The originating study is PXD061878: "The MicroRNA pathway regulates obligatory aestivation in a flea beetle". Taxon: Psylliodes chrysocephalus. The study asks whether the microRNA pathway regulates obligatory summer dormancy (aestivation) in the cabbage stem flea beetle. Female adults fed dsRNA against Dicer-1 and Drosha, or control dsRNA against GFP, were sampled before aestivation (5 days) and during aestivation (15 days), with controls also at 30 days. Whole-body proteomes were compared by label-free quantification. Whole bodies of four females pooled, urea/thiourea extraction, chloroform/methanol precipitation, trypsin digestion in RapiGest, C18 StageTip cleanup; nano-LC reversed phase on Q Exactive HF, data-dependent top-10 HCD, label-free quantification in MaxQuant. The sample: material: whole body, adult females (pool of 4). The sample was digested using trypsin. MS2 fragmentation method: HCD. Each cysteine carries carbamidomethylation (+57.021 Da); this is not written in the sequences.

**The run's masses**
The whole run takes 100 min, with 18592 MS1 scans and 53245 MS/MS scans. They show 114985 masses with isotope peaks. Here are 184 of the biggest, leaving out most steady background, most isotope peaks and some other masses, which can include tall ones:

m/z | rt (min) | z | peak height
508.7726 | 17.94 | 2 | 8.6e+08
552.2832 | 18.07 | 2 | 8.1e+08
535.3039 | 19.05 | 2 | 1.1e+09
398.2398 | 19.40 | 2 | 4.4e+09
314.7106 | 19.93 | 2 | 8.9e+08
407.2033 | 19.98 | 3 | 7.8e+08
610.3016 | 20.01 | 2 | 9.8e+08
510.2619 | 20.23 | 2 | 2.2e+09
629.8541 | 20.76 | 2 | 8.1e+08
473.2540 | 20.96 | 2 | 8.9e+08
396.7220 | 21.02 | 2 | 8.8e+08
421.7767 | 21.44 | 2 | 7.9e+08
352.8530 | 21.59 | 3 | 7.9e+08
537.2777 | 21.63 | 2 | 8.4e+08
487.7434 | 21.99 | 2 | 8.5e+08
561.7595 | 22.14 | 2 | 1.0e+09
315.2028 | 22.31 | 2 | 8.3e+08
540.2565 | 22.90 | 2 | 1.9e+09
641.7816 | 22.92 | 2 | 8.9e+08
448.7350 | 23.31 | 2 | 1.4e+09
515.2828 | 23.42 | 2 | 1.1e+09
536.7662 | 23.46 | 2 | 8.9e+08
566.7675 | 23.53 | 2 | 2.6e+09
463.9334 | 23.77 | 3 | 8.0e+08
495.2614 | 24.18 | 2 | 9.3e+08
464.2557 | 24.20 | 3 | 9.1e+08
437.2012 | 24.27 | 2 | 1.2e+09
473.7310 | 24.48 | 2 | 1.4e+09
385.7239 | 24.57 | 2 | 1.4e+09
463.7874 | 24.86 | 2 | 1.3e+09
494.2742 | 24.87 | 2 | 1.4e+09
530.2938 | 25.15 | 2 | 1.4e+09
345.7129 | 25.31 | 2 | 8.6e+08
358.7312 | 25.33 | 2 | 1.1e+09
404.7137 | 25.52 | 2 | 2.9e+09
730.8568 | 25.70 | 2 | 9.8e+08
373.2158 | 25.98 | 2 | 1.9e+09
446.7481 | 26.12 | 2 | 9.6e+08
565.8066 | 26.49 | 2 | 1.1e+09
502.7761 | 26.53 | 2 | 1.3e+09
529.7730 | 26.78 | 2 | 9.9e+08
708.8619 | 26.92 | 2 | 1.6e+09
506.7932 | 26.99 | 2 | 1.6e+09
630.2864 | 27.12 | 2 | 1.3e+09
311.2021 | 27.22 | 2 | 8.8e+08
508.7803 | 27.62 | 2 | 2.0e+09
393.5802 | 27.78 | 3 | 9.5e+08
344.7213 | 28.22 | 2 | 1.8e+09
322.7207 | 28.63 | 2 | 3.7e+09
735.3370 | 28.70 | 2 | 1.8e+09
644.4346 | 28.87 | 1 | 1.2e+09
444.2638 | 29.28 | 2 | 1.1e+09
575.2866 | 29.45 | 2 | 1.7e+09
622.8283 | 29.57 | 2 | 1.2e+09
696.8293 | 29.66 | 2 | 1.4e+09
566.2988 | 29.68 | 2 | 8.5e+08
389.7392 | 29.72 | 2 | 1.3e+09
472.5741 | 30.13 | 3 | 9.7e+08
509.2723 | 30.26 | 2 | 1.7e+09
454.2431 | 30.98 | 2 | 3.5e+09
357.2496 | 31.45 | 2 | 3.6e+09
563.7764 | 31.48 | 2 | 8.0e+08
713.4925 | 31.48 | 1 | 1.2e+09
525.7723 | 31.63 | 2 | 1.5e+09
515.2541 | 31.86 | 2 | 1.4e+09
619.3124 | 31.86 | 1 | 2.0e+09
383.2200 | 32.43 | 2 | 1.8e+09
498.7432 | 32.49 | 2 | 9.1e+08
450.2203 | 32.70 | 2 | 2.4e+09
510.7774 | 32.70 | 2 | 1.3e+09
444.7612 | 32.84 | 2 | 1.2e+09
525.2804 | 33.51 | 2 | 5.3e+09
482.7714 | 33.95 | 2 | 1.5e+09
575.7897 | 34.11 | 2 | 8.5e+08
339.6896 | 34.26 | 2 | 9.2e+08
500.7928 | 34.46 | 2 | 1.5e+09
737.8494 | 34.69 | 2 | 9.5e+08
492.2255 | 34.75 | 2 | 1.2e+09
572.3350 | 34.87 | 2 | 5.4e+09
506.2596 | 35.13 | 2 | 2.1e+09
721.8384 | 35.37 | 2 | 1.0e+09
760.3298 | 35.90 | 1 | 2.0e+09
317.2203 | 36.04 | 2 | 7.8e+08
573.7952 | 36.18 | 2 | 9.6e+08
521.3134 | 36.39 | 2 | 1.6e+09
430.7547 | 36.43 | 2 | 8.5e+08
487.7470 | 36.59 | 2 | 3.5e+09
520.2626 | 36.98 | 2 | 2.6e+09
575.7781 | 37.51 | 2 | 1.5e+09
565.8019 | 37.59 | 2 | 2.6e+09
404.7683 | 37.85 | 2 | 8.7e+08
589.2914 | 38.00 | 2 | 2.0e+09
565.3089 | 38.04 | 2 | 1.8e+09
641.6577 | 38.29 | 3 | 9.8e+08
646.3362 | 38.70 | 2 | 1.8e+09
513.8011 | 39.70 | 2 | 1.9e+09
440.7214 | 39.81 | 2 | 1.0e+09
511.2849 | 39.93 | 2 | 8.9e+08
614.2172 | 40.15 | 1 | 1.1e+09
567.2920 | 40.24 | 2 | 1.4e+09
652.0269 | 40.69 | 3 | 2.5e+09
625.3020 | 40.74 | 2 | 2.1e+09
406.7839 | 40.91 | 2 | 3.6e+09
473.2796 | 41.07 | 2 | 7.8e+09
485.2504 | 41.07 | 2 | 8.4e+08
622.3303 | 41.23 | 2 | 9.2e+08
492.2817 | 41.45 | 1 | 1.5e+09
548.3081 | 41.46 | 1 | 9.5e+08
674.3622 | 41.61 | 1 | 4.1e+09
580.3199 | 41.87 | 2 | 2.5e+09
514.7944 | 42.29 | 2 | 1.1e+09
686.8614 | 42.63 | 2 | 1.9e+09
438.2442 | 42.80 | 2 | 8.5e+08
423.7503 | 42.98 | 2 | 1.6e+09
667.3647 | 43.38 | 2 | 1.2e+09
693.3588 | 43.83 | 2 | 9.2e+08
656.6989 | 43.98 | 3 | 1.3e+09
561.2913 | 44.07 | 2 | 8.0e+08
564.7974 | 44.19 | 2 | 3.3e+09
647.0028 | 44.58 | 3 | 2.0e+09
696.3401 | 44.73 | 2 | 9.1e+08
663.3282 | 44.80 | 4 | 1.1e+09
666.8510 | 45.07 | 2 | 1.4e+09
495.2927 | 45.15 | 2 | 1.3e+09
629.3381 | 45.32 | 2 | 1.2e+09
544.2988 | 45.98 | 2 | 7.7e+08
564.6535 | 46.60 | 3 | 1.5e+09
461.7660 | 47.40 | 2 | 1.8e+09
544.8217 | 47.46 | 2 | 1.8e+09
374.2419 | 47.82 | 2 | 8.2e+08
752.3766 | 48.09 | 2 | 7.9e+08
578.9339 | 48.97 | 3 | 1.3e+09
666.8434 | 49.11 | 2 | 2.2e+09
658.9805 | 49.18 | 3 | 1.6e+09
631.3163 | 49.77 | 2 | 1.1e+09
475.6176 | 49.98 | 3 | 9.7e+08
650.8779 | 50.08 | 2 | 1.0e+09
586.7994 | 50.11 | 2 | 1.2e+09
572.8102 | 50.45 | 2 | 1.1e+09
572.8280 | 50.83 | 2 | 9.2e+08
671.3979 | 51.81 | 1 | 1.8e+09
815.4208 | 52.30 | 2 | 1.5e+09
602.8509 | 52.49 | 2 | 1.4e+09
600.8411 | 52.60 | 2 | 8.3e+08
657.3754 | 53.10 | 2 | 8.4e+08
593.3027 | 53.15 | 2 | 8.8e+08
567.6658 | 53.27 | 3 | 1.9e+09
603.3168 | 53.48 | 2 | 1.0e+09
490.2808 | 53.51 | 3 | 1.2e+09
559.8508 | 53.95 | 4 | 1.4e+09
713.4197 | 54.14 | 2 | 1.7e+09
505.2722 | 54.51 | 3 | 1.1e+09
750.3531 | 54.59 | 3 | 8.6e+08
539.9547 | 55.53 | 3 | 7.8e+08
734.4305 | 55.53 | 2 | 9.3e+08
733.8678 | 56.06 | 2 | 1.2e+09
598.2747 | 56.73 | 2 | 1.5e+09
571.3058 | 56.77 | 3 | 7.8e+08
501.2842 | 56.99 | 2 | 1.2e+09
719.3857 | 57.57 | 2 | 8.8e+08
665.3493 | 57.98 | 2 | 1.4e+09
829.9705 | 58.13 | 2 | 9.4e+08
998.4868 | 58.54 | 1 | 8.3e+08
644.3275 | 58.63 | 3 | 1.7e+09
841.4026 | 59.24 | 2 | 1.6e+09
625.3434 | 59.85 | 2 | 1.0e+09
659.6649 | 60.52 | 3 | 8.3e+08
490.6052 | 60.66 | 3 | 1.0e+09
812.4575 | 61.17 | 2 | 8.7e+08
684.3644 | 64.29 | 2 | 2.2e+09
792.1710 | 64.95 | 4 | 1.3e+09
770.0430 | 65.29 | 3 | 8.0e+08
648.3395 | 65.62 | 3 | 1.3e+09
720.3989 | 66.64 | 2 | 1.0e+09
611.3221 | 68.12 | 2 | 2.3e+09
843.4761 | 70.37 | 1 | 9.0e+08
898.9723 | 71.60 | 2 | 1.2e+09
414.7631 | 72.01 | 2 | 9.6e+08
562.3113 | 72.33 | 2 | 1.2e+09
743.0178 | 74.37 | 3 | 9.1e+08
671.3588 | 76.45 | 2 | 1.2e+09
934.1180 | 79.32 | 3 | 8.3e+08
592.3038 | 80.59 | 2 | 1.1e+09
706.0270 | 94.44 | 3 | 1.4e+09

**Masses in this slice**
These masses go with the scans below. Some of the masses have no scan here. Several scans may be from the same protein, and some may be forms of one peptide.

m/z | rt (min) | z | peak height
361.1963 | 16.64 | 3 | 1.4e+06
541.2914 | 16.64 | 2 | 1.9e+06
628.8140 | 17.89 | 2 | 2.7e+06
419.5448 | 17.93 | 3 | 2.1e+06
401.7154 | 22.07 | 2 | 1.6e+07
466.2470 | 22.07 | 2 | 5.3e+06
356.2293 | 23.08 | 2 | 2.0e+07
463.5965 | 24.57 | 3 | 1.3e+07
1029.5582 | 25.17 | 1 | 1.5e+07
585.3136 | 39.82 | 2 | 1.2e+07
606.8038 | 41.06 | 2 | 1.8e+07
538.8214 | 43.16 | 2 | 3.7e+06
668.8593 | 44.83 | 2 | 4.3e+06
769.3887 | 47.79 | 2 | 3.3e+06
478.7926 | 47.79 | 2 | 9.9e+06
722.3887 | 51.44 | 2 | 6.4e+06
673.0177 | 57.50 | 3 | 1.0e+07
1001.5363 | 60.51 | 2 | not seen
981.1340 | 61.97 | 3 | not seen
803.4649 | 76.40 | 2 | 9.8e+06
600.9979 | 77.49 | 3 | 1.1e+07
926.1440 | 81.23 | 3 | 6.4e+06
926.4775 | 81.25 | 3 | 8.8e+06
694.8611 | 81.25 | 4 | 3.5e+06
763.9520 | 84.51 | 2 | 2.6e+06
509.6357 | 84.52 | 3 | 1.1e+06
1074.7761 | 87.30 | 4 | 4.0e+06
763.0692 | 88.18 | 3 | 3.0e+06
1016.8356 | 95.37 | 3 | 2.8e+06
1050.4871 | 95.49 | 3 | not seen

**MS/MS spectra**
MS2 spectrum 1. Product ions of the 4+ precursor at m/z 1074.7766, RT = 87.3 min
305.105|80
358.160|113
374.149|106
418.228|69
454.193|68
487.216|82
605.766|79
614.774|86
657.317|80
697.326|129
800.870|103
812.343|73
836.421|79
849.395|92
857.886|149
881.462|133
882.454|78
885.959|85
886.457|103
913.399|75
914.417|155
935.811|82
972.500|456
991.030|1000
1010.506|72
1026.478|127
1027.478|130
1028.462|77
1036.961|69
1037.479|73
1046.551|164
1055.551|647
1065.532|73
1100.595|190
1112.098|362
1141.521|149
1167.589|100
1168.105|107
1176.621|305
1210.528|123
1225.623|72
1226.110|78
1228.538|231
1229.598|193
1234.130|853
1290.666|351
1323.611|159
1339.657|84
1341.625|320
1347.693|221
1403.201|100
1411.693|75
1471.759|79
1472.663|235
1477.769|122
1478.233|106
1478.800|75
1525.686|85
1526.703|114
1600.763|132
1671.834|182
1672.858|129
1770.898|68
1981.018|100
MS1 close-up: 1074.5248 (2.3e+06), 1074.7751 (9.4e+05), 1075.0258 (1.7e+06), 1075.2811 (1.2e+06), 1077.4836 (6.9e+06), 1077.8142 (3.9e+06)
Best hit: FKEYEDTLDSIMQNLDEIEPIVAEEIEKPTENLAEAK with an M+2 precursor (0.98)
Peak annotations: internal-LDE (358.160) | internal-MQN (374.149) | y4 (418.228) | b10-H2O^2 (605.766) | b10^2 (614.774) | b5 (697.326) | b13^2 (800.870) | b6 (812.343) | y15^2 (836.421) | b14^2 (857.886) | y16^2 (885.959) | y16^2+i (886.457) | b7 (913.399) | b15^2 (914.417) | y9 (972.500) | y18^2 (991.030) | b8 (1026.478) | b8+i (1027.478) | y19-H2O^2 (1046.551) | y19^2 (1055.551) | y10 (1100.595) | y20^2 (1112.098) | b9 (1141.521) | y21-H2O^2 (1167.589) | y21-NH3^2 (1168.105) | y21^2 (1176.621) | b10-H2O (1210.528) | y22-NH3^2 (1225.623) | b10 (1228.538) | y22^2 (1234.130) | y23^2 (1290.666) | b11-H2O (1323.611) | b11 (1341.625) | y24^2 (1347.693) | y25-NH3^2 (1403.201) | y25^2 (1411.693) | y13 (1471.759) | b12 (1472.663) | y15 (1671.834) | y16 (1770.898) | y18 (1981.018)

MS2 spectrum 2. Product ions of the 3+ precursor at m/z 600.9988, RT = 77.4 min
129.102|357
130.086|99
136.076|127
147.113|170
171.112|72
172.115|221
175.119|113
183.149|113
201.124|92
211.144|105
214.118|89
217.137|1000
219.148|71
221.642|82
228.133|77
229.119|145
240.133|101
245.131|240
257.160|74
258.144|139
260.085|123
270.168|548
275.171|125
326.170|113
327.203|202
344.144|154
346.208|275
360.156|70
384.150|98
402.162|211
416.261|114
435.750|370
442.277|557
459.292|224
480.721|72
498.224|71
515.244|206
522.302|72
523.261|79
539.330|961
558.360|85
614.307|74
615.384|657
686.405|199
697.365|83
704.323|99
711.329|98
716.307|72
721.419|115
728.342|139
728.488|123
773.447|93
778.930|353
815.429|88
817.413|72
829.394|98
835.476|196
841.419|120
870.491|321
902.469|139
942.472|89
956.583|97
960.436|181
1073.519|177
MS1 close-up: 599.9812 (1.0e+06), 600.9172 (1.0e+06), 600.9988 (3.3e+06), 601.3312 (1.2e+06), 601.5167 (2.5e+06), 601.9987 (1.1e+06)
Best hit: MLDDLEKDLIGVIAQK (0.99)
Peak annotations: y1-H2O (129.102) | y1-NH3 (130.086) | y1 (147.113) | a2 (217.137) | b2 (245.131) | y2-H2O (257.160) | y2-NH3 (258.144) | y2 (275.171) | internal-LDD (344.144) | y3 (346.208) | b3 (360.156) | y4 (459.292) | b8^2 (480.721) | y5 (558.360) | y6 (615.384) | y13^2 (721.419) | y14^2 (778.930) | y15^2 (835.476) | y9 (956.583) | b8 (960.436) | b9 (1073.519)

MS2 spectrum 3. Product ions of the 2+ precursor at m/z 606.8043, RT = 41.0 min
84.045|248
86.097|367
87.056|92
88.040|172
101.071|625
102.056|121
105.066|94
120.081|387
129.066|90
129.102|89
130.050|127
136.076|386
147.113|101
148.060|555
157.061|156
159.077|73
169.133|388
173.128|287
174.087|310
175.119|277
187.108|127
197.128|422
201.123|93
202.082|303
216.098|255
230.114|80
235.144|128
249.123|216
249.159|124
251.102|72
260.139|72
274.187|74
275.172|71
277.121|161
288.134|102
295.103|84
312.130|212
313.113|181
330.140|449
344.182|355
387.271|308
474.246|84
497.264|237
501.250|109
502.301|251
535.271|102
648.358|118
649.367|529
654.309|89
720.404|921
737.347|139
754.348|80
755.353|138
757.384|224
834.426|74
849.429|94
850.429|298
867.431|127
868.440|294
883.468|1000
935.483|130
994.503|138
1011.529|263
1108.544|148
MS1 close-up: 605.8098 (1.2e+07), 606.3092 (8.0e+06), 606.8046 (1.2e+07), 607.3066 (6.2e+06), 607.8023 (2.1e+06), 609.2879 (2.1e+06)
Best hit: FETWLSATEK with an M+1 precursor (0.75)
Peak annotations: immonium E-H2O (84.045) | immonium L/I (86.097) | immonium E (102.056) | immonium F (120.081) | y1-H2O (129.102) | y1 (147.113) | a2 (249.123) | b2 (277.121) | y5 (535.271) | y6 (648.358) | y6+i (649.367) | y7 (834.426) | y8 (935.483)

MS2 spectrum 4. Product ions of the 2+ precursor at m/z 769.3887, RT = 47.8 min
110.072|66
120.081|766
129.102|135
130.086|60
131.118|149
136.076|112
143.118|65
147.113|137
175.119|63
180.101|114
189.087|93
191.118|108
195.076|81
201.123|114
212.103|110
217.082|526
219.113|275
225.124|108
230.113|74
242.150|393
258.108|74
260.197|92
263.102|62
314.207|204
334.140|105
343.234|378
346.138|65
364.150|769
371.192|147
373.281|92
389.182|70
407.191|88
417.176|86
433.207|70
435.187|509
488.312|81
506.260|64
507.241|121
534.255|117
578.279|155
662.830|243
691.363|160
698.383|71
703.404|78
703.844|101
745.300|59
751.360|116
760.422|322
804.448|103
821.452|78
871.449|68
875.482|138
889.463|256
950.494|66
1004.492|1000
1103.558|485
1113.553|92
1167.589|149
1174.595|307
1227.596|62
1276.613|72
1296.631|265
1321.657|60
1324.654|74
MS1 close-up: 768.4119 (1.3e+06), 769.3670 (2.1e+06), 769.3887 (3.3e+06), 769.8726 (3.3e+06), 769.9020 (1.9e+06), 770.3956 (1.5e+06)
Best hit: IQEYEALLASASDK (0.99)
Peak annotations: y1-H2O (129.102) | y1-NH3 (130.086) | immonium Y (136.076) | y1 (147.113) | b2-NH3 (225.124) | b2 (242.150) | b3 (371.192) | a4 (506.260) | y5 (507.241) | b4 (534.255) | y6 (578.279) | y7 (691.363) | y13-H2O^2 (703.844) | y8 (804.448) | y9 (875.482) | y11 (1167.589) | y12 (1296.631)
Likely co-fragmented peptide: TDFAVDEGSQDLLK (2+, m/z 769.37): b2 (217.082) | y2 (260.197) | b3 (364.150) | y3 (373.281) | b4 (435.187) | y7 (760.422) | y8 (889.463) | y9 (1004.492) | y10 (1103.558) | y11 (1174.595) | y12 (1321.657)

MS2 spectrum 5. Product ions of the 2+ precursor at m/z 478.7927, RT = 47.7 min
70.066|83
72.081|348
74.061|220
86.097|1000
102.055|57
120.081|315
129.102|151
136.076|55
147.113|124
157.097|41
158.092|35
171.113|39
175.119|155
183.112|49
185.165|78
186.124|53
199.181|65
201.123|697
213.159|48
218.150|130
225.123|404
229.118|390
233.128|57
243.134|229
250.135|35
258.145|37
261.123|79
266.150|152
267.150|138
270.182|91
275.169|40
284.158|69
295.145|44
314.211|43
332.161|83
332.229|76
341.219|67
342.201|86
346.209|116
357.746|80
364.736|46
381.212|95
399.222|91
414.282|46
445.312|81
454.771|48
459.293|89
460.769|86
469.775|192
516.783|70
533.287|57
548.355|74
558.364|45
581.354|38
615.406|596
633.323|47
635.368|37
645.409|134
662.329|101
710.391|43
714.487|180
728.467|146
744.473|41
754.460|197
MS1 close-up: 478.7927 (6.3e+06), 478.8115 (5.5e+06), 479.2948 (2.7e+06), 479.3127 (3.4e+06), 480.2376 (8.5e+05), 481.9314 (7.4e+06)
Relative to scan 2, this peptide measures about 844.40 Da lighter. The peaks in common include scan 2's y1, y2, y3, y4 and y5. Shifted by that mass: that scan's b9 to 229.118 (b2 here).
Best hit: DLIGVIAQK (0.99)
Peak annotations: immonium V (72.081) | immonium L/I (86.097) | y1-H2O (129.102) | y1 (147.113) | a2 (201.123) | b2 (229.118) | y2-NH3 (258.145) | internal-IGV (270.182) | y2 (275.169) | a3 (314.211) | internal-GVIA (341.219) | b3 (342.201) | y3 (346.209) | y7^2 (364.736) | b4-H2O (381.212) | b4 (399.222) | y4 (459.293) | y5 (558.364) | y7 (728.467)

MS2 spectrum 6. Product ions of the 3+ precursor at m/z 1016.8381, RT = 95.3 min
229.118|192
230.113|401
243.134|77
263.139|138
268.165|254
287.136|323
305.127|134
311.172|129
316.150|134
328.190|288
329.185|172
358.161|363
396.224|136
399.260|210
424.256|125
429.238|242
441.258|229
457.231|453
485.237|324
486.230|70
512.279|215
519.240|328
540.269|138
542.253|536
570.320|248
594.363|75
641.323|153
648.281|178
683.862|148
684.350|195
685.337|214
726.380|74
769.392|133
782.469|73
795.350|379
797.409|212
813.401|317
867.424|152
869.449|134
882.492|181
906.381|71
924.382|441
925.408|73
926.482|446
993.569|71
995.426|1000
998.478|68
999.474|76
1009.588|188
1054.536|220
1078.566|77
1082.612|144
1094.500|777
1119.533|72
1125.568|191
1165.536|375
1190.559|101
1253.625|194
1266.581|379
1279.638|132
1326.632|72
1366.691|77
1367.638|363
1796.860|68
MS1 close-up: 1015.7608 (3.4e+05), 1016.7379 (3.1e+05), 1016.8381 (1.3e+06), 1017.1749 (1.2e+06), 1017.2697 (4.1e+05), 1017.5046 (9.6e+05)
Best hit: LEDVIDQIQAQLSDLTTAVAEFEDQEK (0.99)
Peak annotations: internal-ID (229.118) | b2 (243.134) | internal-LSD (316.150) | b3 (358.161) | b4 (457.231) | internal-DQIQ (485.237) | y4 (519.240) | b5 (570.320) | y5 (648.281) | b6 (685.337) | y6 (795.350) | b7 (813.401) | y7-H2O (906.381) | y7 (924.382) | b8 (926.482) | y8 (995.426) | b9 (1054.536) | y9 (1094.500) | b10 (1125.568) | y10 (1165.536) | b11 (1253.625) | y11 (1266.581) | y12 (1367.638)

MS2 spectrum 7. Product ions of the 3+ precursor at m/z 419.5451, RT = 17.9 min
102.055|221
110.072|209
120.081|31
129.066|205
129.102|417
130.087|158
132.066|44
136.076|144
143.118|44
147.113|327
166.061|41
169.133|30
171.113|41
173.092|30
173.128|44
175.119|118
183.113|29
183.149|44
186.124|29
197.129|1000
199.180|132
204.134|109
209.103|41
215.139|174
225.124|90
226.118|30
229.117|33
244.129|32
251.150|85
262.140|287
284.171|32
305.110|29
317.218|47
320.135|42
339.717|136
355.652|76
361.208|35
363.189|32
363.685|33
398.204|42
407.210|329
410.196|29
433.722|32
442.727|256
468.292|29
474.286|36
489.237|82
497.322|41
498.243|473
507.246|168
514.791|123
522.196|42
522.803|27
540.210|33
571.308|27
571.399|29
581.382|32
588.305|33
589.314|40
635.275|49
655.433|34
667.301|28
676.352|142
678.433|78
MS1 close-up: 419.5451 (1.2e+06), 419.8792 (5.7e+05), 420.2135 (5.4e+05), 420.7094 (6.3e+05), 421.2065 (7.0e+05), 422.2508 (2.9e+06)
Best hit: EIEAHSDLVDK with an M+1 precursor (0.99)
Peak annotations: a1 (102.055) | immonium H (110.072) | y1-H2O (129.102) | y1-NH3 (130.087) | y1 (147.113) | internal-AH (209.103) | a2 (215.139) | b2-H2O (225.124) | internal-DL (229.117) | y2-H2O (244.129) | y2 (262.140) | y3 (361.208) | y7-H2O^2 (398.204) | y7^2 (407.210) | y8-H2O^2 (433.722) | y8^2 (442.727) | y4 (474.286) | y9-H2O^2 (498.243) | y9^2 (507.246) | y5-H2O (571.308) | y5 (589.314) | b6 (667.301) | y6 (676.352)

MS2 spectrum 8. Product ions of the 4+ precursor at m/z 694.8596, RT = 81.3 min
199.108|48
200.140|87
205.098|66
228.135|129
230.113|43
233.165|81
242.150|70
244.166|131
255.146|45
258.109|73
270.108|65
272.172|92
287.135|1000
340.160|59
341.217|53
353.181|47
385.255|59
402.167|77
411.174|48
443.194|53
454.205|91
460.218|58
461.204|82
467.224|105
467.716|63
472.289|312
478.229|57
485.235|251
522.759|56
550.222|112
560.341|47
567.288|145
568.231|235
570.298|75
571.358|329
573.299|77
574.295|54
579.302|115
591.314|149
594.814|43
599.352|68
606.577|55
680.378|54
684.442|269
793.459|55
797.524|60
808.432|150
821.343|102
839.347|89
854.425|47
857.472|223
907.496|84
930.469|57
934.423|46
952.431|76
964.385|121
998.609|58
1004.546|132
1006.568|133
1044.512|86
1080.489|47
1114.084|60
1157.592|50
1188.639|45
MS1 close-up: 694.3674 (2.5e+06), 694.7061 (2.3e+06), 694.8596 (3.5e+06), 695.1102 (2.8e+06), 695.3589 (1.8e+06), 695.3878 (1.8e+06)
Best hit: HDDSLPSSIQEQLQEANSLLVSLPR (0.90)
Peak annotations: y4-NH3^2 (228.135) | y2-NH3 (255.146) | y2 (272.172) | y3 (385.255) | b8-H2O^2 (411.174) | b9-H2O^2 (467.716) | y4 (472.289) | b5-H2O (550.222) | b5 (568.231) | y5 (571.358) | y6 (684.442) | y7 (797.524) | b8-H2O (821.343) | b8 (839.347) | b9-H2O (934.423) | b9 (952.431) | y9 (998.609) | y18-NH3^2 (1004.546) | b10 (1080.489)

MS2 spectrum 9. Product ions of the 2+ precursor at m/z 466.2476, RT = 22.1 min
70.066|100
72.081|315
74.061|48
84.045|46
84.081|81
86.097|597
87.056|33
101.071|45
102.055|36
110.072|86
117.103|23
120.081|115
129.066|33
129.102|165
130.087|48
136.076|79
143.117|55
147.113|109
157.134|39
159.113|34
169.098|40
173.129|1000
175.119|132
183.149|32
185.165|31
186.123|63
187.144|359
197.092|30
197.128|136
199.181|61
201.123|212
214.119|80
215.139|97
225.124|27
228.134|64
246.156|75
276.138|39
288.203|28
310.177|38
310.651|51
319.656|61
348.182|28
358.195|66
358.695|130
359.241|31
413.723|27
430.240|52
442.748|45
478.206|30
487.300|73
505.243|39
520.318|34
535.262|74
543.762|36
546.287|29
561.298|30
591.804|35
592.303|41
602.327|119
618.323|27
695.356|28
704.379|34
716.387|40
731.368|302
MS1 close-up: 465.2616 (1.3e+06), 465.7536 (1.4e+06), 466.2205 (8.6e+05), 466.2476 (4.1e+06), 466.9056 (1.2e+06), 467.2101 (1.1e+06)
Best hit: SIEDQIAR (0.99)
Peak annotations: immonium E-H2O (84.045) | immonium L/I (86.097) | immonium Q (101.071) | immonium E (102.055) | a2 (173.129) | y1 (175.119) | b2 (201.123) | y2 (246.156) | y3 (359.241) | y7-H2O^2 (413.723) | y4 (487.300) | y5 (602.327) | y6 (731.368)

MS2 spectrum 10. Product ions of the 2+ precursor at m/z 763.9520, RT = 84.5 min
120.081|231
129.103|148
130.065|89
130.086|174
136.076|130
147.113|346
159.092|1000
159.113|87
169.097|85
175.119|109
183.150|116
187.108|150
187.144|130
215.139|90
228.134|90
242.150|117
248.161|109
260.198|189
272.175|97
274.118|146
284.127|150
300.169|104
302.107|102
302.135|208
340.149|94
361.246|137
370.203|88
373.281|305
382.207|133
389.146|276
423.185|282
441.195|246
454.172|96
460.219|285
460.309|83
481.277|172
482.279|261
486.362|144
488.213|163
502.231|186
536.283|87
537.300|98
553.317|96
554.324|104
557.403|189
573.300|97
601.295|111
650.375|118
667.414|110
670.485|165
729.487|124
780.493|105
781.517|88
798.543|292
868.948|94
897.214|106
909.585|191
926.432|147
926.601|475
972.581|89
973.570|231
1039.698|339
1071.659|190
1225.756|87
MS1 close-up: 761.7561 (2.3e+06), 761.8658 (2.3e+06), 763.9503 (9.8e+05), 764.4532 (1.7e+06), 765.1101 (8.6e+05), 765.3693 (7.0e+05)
Best hit: VSDWLQQIAILIK (0.99)
Peak annotations: y1-H2O (129.103) | y1-NH3 (130.086) | y1 (147.113) | immonium W (159.092) | a2 (159.113) | b2-H2O (169.097) | b2 (187.108) | internal-LQ (242.150) | y2 (260.198) | internal-WL-CO (272.175) | b3-H2O (284.127) | internal-WL (300.169) | b3 (302.135) | y3 (373.281) | internal-SDW (389.146) | a4 (460.219) | y4 (486.362) | b4 (488.213) | internal-SDWL (502.231) | y5 (557.403) | a5 (573.300) | b5 (601.295) | y6 (670.485) | y7-NH3 (781.517) | y7 (798.543) | y8-NH3 (909.585) | y8 (926.601) | y9 (1039.698) | y10 (1225.756)

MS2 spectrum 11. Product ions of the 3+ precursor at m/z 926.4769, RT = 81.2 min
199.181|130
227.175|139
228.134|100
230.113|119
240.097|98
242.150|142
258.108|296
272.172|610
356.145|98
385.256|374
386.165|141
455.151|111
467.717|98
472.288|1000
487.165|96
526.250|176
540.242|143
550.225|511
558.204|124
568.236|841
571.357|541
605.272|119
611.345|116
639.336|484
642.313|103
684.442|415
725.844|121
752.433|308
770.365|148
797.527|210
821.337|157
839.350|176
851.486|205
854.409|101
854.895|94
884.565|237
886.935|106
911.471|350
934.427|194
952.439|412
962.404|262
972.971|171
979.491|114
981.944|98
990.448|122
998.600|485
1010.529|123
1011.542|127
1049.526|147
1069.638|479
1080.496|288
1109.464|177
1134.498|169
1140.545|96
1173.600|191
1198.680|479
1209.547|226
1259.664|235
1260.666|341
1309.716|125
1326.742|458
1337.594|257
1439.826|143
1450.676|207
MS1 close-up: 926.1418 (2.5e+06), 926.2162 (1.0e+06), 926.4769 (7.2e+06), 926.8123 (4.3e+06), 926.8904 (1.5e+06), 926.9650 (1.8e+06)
Best hit: HDDSLPSSIQEQLQEANSLLVSLPR with an M+1 precursor (0.99)
Peak annotations: internal-LL-CO (199.181) | internal-LL (227.175) | y4-NH3^2 (228.134) | internal-QE-CO (230.113) | internal-QE-H2O (240.097) | internal-IQ (242.150) | internal-QE (258.108) | y2 (272.172) | y3 (385.256) | internal-QEQ (386.165) | b4 (455.151) | b9-H2O^2 (467.717) | y4 (472.288) | a5 (540.242) | b5-H2O (550.225) | b5 (568.236) | y5 (571.357) | b11^2 (605.272) | internal-PSSIQE (642.313) | y6 (684.442) | b13^2 (725.844) | y7 (797.527) | b8-H2O (821.337) | b8 (839.350) | y8 (884.565) | b9-H2O (934.427) | b9 (952.439) | b18-NH3^2 (981.944) | b18^2 (990.448) | y9 (998.600) | y10 (1069.638) | b10 (1080.496) | y11 (1198.680) | b11 (1209.547) | y12-NH3 (1309.716) | y12 (1326.742) | b12 (1337.594) | y13 (1439.826) | b13 (1450.676)

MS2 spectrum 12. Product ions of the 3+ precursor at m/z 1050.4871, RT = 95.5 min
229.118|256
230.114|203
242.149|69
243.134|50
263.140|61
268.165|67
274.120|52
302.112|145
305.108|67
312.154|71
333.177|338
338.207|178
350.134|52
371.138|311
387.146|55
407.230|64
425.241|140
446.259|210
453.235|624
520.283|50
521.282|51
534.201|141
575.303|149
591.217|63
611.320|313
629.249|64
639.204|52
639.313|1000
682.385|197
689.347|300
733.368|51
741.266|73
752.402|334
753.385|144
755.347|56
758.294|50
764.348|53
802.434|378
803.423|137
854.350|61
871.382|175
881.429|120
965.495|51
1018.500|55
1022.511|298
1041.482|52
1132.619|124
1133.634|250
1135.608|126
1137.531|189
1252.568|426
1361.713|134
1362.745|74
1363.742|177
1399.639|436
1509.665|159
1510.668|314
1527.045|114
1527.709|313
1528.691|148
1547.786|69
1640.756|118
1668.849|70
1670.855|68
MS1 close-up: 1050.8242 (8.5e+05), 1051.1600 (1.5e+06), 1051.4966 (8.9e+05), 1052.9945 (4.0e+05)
Best hit: (-17.03)-QLLDWLEEQENQIQFDDGYLNELGEK (0.99)
Peak annotations: internal-LD (229.118) | internal-QI (242.149) | internal-LE (243.134) | internal-DW-CO (274.120) | internal-DW (302.112) | y3 (333.177) | b3 (338.207) | a4 (425.241) | y4 (446.259) | b4 (453.235) | y5 (575.303) | a5 (611.320) | b5 (639.313) | y6 (689.347) | b6 (752.402) | y13-H2O^2 (755.347) | y13^2 (764.348) | y7 (802.434) | b7 (881.429) | y8 (965.495) | y9 (1022.511) | y10 (1137.531) | y11 (1252.568) | y12 (1399.639) | b12 (1509.665) | y13-NH3 (1510.668) | y13 (1527.709) | y14 (1640.756)

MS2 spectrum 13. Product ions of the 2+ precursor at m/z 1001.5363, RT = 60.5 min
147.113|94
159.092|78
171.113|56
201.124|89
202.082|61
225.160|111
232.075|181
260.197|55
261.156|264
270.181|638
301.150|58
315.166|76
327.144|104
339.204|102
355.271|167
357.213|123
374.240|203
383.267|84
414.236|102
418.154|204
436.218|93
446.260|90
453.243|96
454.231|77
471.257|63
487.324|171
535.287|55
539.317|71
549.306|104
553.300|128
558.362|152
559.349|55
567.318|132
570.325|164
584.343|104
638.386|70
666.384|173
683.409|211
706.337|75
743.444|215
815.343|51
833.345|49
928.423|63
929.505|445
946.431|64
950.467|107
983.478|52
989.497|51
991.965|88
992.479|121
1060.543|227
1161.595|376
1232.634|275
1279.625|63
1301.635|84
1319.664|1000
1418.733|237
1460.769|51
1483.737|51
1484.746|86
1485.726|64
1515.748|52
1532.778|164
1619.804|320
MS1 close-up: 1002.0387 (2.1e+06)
Best hit: LGVISNVSATMGEGQALLNK (0.99)
Peak annotations: y1 (147.113) | b2 (171.113) | internal-IS (201.124) | internal-SN (202.082) | y2 (261.156) | b3 (270.181) | internal-SNV (301.150) | internal-ISN (315.166) | a4 (355.271) | y3-NH3 (357.213) | y3 (374.240) | b4 (383.267) | internal-VISN (414.236) | y4 (487.324) | y5 (558.362) | b6-NH3 (567.318) | b6 (584.343) | b7-NH3 (666.384) | b7 (683.409) | y7 (743.444) | y9 (929.505) | y10 (1060.543) | y11 (1161.595) | y12 (1232.634) | y13 (1319.664) | y14 (1418.733) | b16 (1515.748) | y15 (1532.778) | y16 (1619.804)

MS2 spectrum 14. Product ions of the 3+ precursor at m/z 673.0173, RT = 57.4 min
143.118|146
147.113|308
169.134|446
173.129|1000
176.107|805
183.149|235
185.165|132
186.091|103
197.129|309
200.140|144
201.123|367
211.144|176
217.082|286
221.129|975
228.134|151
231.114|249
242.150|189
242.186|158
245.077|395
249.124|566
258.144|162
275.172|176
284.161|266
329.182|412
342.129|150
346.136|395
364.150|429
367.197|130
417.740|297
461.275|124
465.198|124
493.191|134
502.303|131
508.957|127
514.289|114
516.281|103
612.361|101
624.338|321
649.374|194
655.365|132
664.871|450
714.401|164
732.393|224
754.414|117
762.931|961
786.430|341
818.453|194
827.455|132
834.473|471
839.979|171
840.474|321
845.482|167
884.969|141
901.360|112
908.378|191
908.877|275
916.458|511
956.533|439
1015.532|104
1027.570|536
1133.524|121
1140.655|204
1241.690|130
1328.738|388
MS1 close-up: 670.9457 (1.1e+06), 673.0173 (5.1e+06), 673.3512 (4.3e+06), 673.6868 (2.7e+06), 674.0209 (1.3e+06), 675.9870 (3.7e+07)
Best hit: FTDEPVSTLAGLHFNIQK (0.99)
Peak annotations: y1 (147.113) | internal-PV-CO (169.134) | internal-PV (197.129) | internal-NI-CO (200.140) | internal-TD (217.082) | a2 (221.129) | internal-NI (228.134) | b2-H2O (231.114) | internal-IQ (242.150) | internal-DE (245.077) | b2 (249.124) | y2-NH3 (258.144) | y2 (275.172) | internal-PVS (284.161) | internal-DEP (342.129) | b3-H2O (346.136) | b3 (364.150) | a4 (465.198) | b4 (493.191) | y4 (502.303) | y9^2 (514.289) | y5 (649.374) | y12^2 (664.871) | y13^2 (714.401) | y14-NH3^2 (754.414) | y14^2 (762.931) | y6 (786.430) | y15-H2O^2 (818.453) | y15^2 (827.455) | y16^2 (884.969) | y8 (956.533) | y9 (1027.570) | y10 (1140.655) | y11 (1241.690) | y12 (1328.738)

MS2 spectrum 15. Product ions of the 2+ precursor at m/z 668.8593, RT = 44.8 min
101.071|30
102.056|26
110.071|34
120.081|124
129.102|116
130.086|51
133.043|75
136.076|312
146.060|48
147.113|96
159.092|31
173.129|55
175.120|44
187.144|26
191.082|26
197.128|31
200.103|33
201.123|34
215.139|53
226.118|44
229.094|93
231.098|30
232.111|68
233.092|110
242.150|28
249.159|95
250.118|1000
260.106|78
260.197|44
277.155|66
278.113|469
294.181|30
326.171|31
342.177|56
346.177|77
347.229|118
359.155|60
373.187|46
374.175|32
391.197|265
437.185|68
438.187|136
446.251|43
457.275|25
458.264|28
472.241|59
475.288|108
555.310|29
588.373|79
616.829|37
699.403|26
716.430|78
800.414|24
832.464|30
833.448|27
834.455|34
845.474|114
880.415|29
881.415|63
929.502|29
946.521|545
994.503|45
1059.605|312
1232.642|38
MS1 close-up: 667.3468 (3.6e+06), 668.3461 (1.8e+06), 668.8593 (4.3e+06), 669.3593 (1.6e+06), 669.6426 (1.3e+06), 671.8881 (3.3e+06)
Best hit: NYITEQIQSLK (0.99)
Peak annotations: immonium Q (101.071) | immonium E (102.056) | y1-H2O (129.102) | y1-NH3 (130.086) | immonium Y (136.076) | y1 (147.113) | internal-SL-CO (173.129) | internal-IT-CO (187.144) | internal-IT-H2O (197.128) | internal-SL (201.123) | internal-IT (215.139) | internal-TE (231.098) | internal-QI (242.150) | internal-YI-CO (249.159) | a2 (250.118) | b2-H2O (260.106) | y2 (260.197) | internal-YI (277.155) | b2 (278.113) | y3 (347.229) | internal-TEQ (359.155) | b3-H2O (373.187) | b3-NH3 (374.175) | b3 (391.197) | y4-H2O (457.275) | y4-NH3 (458.264) | internal-ITEQ (472.241) | y4 (475.288) | y5 (588.373) | y6-NH3 (699.403) | y6 (716.430) | y7 (845.474) | y8-NH3 (929.502) | y8 (946.521) | y9 (1059.605)

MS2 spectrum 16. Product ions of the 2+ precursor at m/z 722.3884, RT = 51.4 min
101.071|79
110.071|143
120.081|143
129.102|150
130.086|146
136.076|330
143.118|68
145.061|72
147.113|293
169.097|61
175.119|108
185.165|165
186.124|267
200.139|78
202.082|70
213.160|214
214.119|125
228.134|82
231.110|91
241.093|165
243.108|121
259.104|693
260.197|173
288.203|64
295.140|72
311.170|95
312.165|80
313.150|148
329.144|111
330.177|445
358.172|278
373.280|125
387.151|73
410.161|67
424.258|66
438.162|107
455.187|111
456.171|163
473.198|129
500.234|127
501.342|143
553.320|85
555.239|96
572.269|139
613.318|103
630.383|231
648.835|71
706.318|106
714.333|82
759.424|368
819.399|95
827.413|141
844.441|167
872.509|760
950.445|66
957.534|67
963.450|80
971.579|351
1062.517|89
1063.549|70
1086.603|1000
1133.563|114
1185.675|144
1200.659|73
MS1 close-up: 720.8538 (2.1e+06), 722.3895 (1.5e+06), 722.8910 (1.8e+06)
Best hit: GSNVDVLEEQLIK (0.99)
Peak annotations: immonium Q (101.071) | y1-H2O (129.102) | y1-NH3 (130.086) | b2 (145.061) | y1 (147.113) | internal-VL-CO (185.165) | internal-NV-CO (186.124) | internal-SN (202.082) | internal-VL (213.160) | internal-NV (214.119) | a3 (231.110) | b3-H2O (241.093) | b3 (259.104) | y2 (260.197) | internal-NVD (329.144) | a4 (330.177) | b4 (358.172) | y3 (373.280) | internal-EEQ (387.151) | b5-H2O (455.187) | b5-NH3 (456.171) | b5 (473.198) | internal-LEEQ (500.234) | y4 (501.342) | b6-NH3 (555.239) | b6 (572.269) | y5 (630.383) | y6 (759.424) | y7 (872.509) | y8 (971.579) | y9 (1086.603) | y10 (1185.675)

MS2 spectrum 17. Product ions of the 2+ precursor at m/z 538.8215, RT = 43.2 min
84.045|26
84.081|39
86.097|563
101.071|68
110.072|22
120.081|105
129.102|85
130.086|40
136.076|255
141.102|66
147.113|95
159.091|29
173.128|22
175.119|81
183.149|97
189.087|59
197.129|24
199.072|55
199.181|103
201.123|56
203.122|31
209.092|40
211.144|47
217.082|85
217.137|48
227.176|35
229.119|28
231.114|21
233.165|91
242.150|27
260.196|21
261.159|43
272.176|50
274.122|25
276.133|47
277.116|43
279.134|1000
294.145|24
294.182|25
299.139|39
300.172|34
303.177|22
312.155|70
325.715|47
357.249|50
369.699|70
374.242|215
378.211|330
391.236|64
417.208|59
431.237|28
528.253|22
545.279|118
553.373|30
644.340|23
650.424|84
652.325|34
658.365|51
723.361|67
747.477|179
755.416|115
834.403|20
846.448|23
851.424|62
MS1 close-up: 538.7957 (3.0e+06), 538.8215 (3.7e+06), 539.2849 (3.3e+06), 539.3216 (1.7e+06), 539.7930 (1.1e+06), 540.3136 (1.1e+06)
Best hit: DTLPPPVPIK (0.95)
Peak annotations: immonium K-NH3 (84.081) | immonium L/I (86.097) | y1-H2O (129.102) | y1-NH3 (130.086) | y1 (147.113) | a2 (189.087) | b2-H2O (199.072) | b2 (217.082) | y2 (260.196) | internal-PPV (294.182) | b3-H2O (312.155) | y6^2 (325.715) | y3 (357.249) | y7^2 (374.242) | internal-PPPV (391.236) | y5 (553.373) | y6 (650.424) | y7 (747.477)

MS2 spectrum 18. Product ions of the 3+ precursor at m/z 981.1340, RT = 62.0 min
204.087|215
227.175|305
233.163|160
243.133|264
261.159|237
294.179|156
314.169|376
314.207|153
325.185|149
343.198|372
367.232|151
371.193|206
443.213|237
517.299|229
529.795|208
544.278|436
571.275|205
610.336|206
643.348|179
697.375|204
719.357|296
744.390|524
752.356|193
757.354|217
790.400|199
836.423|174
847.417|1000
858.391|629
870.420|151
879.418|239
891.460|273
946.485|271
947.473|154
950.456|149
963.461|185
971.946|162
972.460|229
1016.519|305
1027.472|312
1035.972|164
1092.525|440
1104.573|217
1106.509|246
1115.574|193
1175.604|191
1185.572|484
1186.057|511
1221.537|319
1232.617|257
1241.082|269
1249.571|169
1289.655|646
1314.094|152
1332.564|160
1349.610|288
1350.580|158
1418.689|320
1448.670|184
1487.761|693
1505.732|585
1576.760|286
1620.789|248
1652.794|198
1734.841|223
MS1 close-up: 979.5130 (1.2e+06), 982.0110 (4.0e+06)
Best hit: AELEQWLQNAHTAVQDCVGASDEGAIK with an M+1 precursor (0.99)
Peak annotations: b3 (314.169) | y3-NH3 (314.207) | internal-LEQ (371.193) | b4 (443.213) | y5 (517.299) | b5 (571.275) | y7 (719.357) | b6 (757.354) | y8 (790.400) | y9 (847.417) | b7 (870.420) | y17^2 (879.418) | y10 (946.485) | y19^2 (971.946) | y20-NH3^2 (1027.472) | y20^2 (1035.972) | y21^2 (1092.525) | y11 (1106.509) | y22^2 (1185.572) | y12 (1221.537) | y23-NH3^2 (1241.082) | y23^2 (1249.571) | y24^2 (1314.094) | y13-NH3 (1332.564) | y13 (1349.610) | y14 (1448.670)

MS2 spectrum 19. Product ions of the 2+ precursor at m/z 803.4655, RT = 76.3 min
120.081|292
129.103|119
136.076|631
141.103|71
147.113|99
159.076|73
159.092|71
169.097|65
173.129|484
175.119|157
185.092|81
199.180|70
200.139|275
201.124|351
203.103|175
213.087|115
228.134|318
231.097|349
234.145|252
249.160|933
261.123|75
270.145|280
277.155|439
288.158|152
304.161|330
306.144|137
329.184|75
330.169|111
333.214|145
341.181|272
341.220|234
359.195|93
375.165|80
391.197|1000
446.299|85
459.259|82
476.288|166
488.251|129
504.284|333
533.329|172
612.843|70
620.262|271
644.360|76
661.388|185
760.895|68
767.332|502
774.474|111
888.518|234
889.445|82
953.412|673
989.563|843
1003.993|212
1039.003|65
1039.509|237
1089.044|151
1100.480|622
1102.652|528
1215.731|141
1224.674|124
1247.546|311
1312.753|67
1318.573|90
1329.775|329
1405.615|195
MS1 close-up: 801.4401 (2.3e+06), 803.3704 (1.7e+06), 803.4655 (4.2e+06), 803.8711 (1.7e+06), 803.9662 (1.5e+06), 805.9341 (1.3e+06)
Best hit: YINLLTNIQSLVSK (0.99)
Peak annotations: y1-H2O (129.103) | immonium Y (136.076) | y1 (147.113) | internal-IN-CO (200.139) | internal-IN (228.134) | y2 (234.145) | a2 (249.160) | b2 (277.155) | internal-LTN (329.184) | y3 (333.214) | internal-INL (341.220) | b3 (391.197) | y4 (446.299) | a4 (476.288) | b4 (504.284) | y5 (533.329) | y6-NH3 (644.360) | y6 (661.388) | y7 (774.474) | y8 (888.518) | y9 (989.563) | y10 (1102.652) | y11 (1215.731) | y12-NH3 (1312.753) | y12 (1329.775)
Likely co-fragmented peptide: SLSAFFWFSNDER (2+, m/z 803.37): y1 (175.119) | b2 (201.124) | b3 (288.158) | y2 (304.161) | b4 (359.195) | y5 (620.262) | y6 (767.332) | y7 (953.412) | y8 (1100.480) | y9 (1247.546) | y11 (1405.615)

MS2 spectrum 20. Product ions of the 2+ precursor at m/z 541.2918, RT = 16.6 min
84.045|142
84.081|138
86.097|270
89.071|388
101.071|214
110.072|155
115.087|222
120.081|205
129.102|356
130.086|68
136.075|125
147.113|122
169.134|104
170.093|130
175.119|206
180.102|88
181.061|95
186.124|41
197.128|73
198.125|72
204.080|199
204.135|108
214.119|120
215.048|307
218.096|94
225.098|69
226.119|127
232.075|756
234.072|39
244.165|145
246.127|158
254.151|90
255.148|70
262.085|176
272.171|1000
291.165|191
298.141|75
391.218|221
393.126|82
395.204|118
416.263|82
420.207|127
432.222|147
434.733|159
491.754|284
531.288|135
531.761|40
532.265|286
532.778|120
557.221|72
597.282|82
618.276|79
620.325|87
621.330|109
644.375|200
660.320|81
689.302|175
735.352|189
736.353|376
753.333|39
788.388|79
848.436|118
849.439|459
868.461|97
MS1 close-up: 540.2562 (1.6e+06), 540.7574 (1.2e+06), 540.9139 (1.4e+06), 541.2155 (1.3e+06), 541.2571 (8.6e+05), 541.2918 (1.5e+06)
Best hit: VNSHLDQIR (0.99)
Peak annotations: immonium Q-NH3 (84.045) | immonium L/I (86.097) | immonium Q (101.071) | immonium H (110.072) | y1 (175.119) | a2 (186.124) | b2 (214.119) | y6^2 (391.218) | y3 (416.263) | y7^2 (434.733) | y8^2 (491.754) | y4 (531.288) | precursor-NH3^2 (532.778) | y5 (644.375) | y7 (868.461)

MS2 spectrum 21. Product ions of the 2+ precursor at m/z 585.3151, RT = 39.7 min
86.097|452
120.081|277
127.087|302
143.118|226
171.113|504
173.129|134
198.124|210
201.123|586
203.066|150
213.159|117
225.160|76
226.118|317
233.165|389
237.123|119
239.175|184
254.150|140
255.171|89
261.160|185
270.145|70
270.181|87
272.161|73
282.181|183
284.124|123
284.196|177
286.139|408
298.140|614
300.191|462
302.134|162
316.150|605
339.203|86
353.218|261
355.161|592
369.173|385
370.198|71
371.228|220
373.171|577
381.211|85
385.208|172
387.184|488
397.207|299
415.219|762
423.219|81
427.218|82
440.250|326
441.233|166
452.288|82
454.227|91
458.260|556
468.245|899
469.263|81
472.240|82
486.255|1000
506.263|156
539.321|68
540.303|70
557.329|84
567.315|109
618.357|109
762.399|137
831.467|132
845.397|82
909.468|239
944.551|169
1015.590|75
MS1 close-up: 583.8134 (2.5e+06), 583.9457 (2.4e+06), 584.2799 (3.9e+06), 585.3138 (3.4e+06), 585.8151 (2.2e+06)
Best hit: IFFSTEANIK (0.60)
Peak annotations: immonium L/I (86.097) | immonium F (120.081) | a2 (233.165) | b2 (261.160) | y7 (762.399) | y8 (909.468)

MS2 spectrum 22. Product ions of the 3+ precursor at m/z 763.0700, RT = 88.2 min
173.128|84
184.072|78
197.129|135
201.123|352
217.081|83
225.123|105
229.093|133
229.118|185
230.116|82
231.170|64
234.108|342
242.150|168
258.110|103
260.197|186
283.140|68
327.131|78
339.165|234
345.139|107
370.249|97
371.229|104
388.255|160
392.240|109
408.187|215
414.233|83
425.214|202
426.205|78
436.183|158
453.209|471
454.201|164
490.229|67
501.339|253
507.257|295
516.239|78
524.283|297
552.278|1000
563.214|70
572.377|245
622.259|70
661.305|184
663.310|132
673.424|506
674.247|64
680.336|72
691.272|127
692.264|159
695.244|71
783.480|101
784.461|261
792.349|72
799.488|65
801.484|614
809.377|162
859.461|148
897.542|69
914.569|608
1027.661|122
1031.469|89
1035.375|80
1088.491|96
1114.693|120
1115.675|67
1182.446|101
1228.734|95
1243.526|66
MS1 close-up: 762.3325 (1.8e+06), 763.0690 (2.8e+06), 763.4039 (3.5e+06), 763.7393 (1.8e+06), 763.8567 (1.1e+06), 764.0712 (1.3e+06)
Best hit: (-17.03)-QLNNVQESYNSLLQTALQIK (0.99)
Peak annotations: internal-SL-CO (173.128) | a2 (197.129) | internal-SL (201.123) | internal-ES (217.081) | b2 (225.123) | internal-NN (229.093) | internal-LQ (242.150) | internal-QE (258.110) | y2 (260.197) | internal-QES-H2O (327.131) | b3 (339.165) | internal-QES (345.139) | y3-NH3 (371.229) | y3 (388.255) | y7-H2O^2 (392.240) | internal-LQTA (414.233) | a4 (425.214) | b4-NH3 (436.183) | b4 (453.209) | y4 (501.339) | a5 (524.283) | b5 (552.278) | y5 (572.377) | b6-NH3 (663.310) | y6 (673.424) | b6 (680.336) | y7-H2O (783.480) | y7-NH3 (784.461) | b7-NH3 (792.349) | y7 (801.484) | b7 (809.377) | y15-H2O^2 (859.461) | y8-NH3 (897.542) | y8 (914.569) | y10 (1114.693) | y11 (1228.734) | b11-NH3 (1243.526)

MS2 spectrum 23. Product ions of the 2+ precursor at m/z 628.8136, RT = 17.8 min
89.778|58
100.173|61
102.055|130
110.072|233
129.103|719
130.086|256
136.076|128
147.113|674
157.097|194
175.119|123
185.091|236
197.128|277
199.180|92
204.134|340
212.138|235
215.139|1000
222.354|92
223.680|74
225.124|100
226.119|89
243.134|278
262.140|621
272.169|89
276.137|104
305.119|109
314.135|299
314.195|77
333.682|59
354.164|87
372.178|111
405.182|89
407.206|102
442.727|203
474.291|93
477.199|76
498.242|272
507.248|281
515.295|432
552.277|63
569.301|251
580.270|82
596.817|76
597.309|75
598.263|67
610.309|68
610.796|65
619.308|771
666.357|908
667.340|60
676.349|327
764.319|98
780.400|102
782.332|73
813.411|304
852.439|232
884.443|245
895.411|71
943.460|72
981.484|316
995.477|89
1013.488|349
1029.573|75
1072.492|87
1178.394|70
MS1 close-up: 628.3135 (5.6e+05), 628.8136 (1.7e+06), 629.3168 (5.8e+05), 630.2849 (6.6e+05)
Best hit: EIEAHSDLVDK with an M+1 precursor (0.99)
Peak annotations: a1 (102.055) | immonium H (110.072) | y1-H2O (129.103) | y1-NH3 (130.086) | y1 (147.113) | a2 (215.139) | b2-H2O (225.124) | b2 (243.134) | y2 (262.140) | b3-H2O (354.164) | b3 (372.178) | y7^2 (407.206) | y8^2 (442.727) | y4 (474.291) | y9-H2O^2 (498.242) | y9^2 (507.248) | a5 (552.277) | b5 (580.270) | precursor-H2O^2 (619.308) | y6 (676.349) | b7-H2O (764.319) | b7 (782.332) | y7 (813.411) | y8 (884.443) | b8 (895.411) | y9-H2O (995.477) | y9 (1013.488)

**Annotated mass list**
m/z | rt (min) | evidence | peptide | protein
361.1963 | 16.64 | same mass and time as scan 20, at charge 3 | VNSHLDQIR | KASH domain-containing protein (A0A9P0D983)
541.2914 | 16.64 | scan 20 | VNSHLDQIR | KASH domain-containing protein (A0A9P0D983)
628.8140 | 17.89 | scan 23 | EIEAHSDLVDK with an M+1 precursor | KASH domain-containing protein (A0A9P0D983)
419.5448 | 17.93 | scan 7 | EIEAHSDLVDK with an M+1 precursor | KASH domain-containing protein (A0A9P0D983)
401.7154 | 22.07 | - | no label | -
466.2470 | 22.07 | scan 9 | SIEDQIAR | KASH domain-containing protein (A0A9P0D983)
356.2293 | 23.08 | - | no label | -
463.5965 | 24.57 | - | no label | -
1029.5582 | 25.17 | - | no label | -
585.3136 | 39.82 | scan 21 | IFFSTEANIK (uncertain) | KASH domain-containing protein (A0A9P0D983), if the peptide is right
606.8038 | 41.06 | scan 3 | FETWLSATEK with an M+1 precursor (uncertain) | KASH domain-containing protein (A0A9P0D983), if the peptide is right
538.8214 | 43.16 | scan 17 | DTLPPPVPIK | KASH domain-containing protein (A0A9P0D983)
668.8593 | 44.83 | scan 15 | NYITEQIQSLK | KASH domain-containing protein (A0A9P0D983)
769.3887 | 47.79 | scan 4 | IQEYEALLASASDK | KASH domain-containing protein (A0A9P0D983)
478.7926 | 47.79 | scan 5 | DLIGVIAQK | KASH domain-containing protein (A0A9P0D983)
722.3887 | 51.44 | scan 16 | GSNVDVLEEQLIK | KASH domain-containing protein (A0A9P0D983)
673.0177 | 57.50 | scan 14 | FTDEPVSTLAGLHFNIQK | KASH domain-containing protein (A0A9P0D983)
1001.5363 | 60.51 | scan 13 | LGVISNVSATMGEGQALLNK | KASH domain-containing protein (A0A9P0D983)
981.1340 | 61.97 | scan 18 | AELEQWLQNAHTAVQDCVGASDEGAIK with an M+1 precursor | KASH domain-containing protein (A0A9P0D983)
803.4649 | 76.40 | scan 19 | YINLLTNIQSLVSK | KASH domain-containing protein (A0A9P0D983)
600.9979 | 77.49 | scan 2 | MLDDLEKDLIGVIAQK | KASH domain-containing protein (A0A9P0D983)
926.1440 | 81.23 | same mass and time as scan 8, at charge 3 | HDDSLPSSIQEQLQEANSLLVSLPR | KASH domain-containing protein (A0A9P0D983)
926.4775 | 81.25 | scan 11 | HDDSLPSSIQEQLQEANSLLVSLPR with an M+1 precursor | KASH domain-containing protein (A0A9P0D983)
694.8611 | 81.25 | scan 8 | HDDSLPSSIQEQLQEANSLLVSLPR | KASH domain-containing protein (A0A9P0D983)
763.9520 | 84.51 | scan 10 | VSDWLQQIAILIK | KASH domain-containing protein (A0A9P0D983)
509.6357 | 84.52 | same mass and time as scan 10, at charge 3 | VSDWLQQIAILIK | KASH domain-containing protein (A0A9P0D983)
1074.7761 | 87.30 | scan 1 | FKEYEDTLDSIMQNLDEIEPIVAEEIEKPTENLAEAK with an M+2 precursor | KASH domain-containing protein (A0A9P0D983)
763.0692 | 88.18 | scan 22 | (-17.03)-QLNNVQESYNSLLQTALQIK | KASH domain-containing protein (A0A9P0D983)
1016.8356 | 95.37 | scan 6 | LEDVIDQIQAQLSDLTTAVAEFEDQEK | KASH domain-containing protein (A0A9P0D983)
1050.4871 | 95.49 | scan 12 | (-17.03)-QLLDWLEEQENQIQFDDGYLNELGEK | KASH domain-containing protein (A0A9P0D983)

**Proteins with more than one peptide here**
- Scans 1, 2, 4, 5, 6, 7, 8, 9, 10, 11, 12, 13, 14, 15, 16, 17, 18, 19, 20, 22 and 23: 19 peptides of KASH domain-containing protein (PSYICH_LOCUS12718, A0A9P0D983). These scans cover residues 3526-3538, 4177-4202, 4215-4225, 4459-4472, 4488-4514, 4517-4536, 4778-4797, 4807-4843, 4885-4894, 4902-4928, 4997-5012, 5374-5386, 5535-5542, 5595-5608, 5622-5632, 5704-5712, 5720-5744 and 5888-5905 of its 17371 residues. Scans 3 and 21 may belong here too.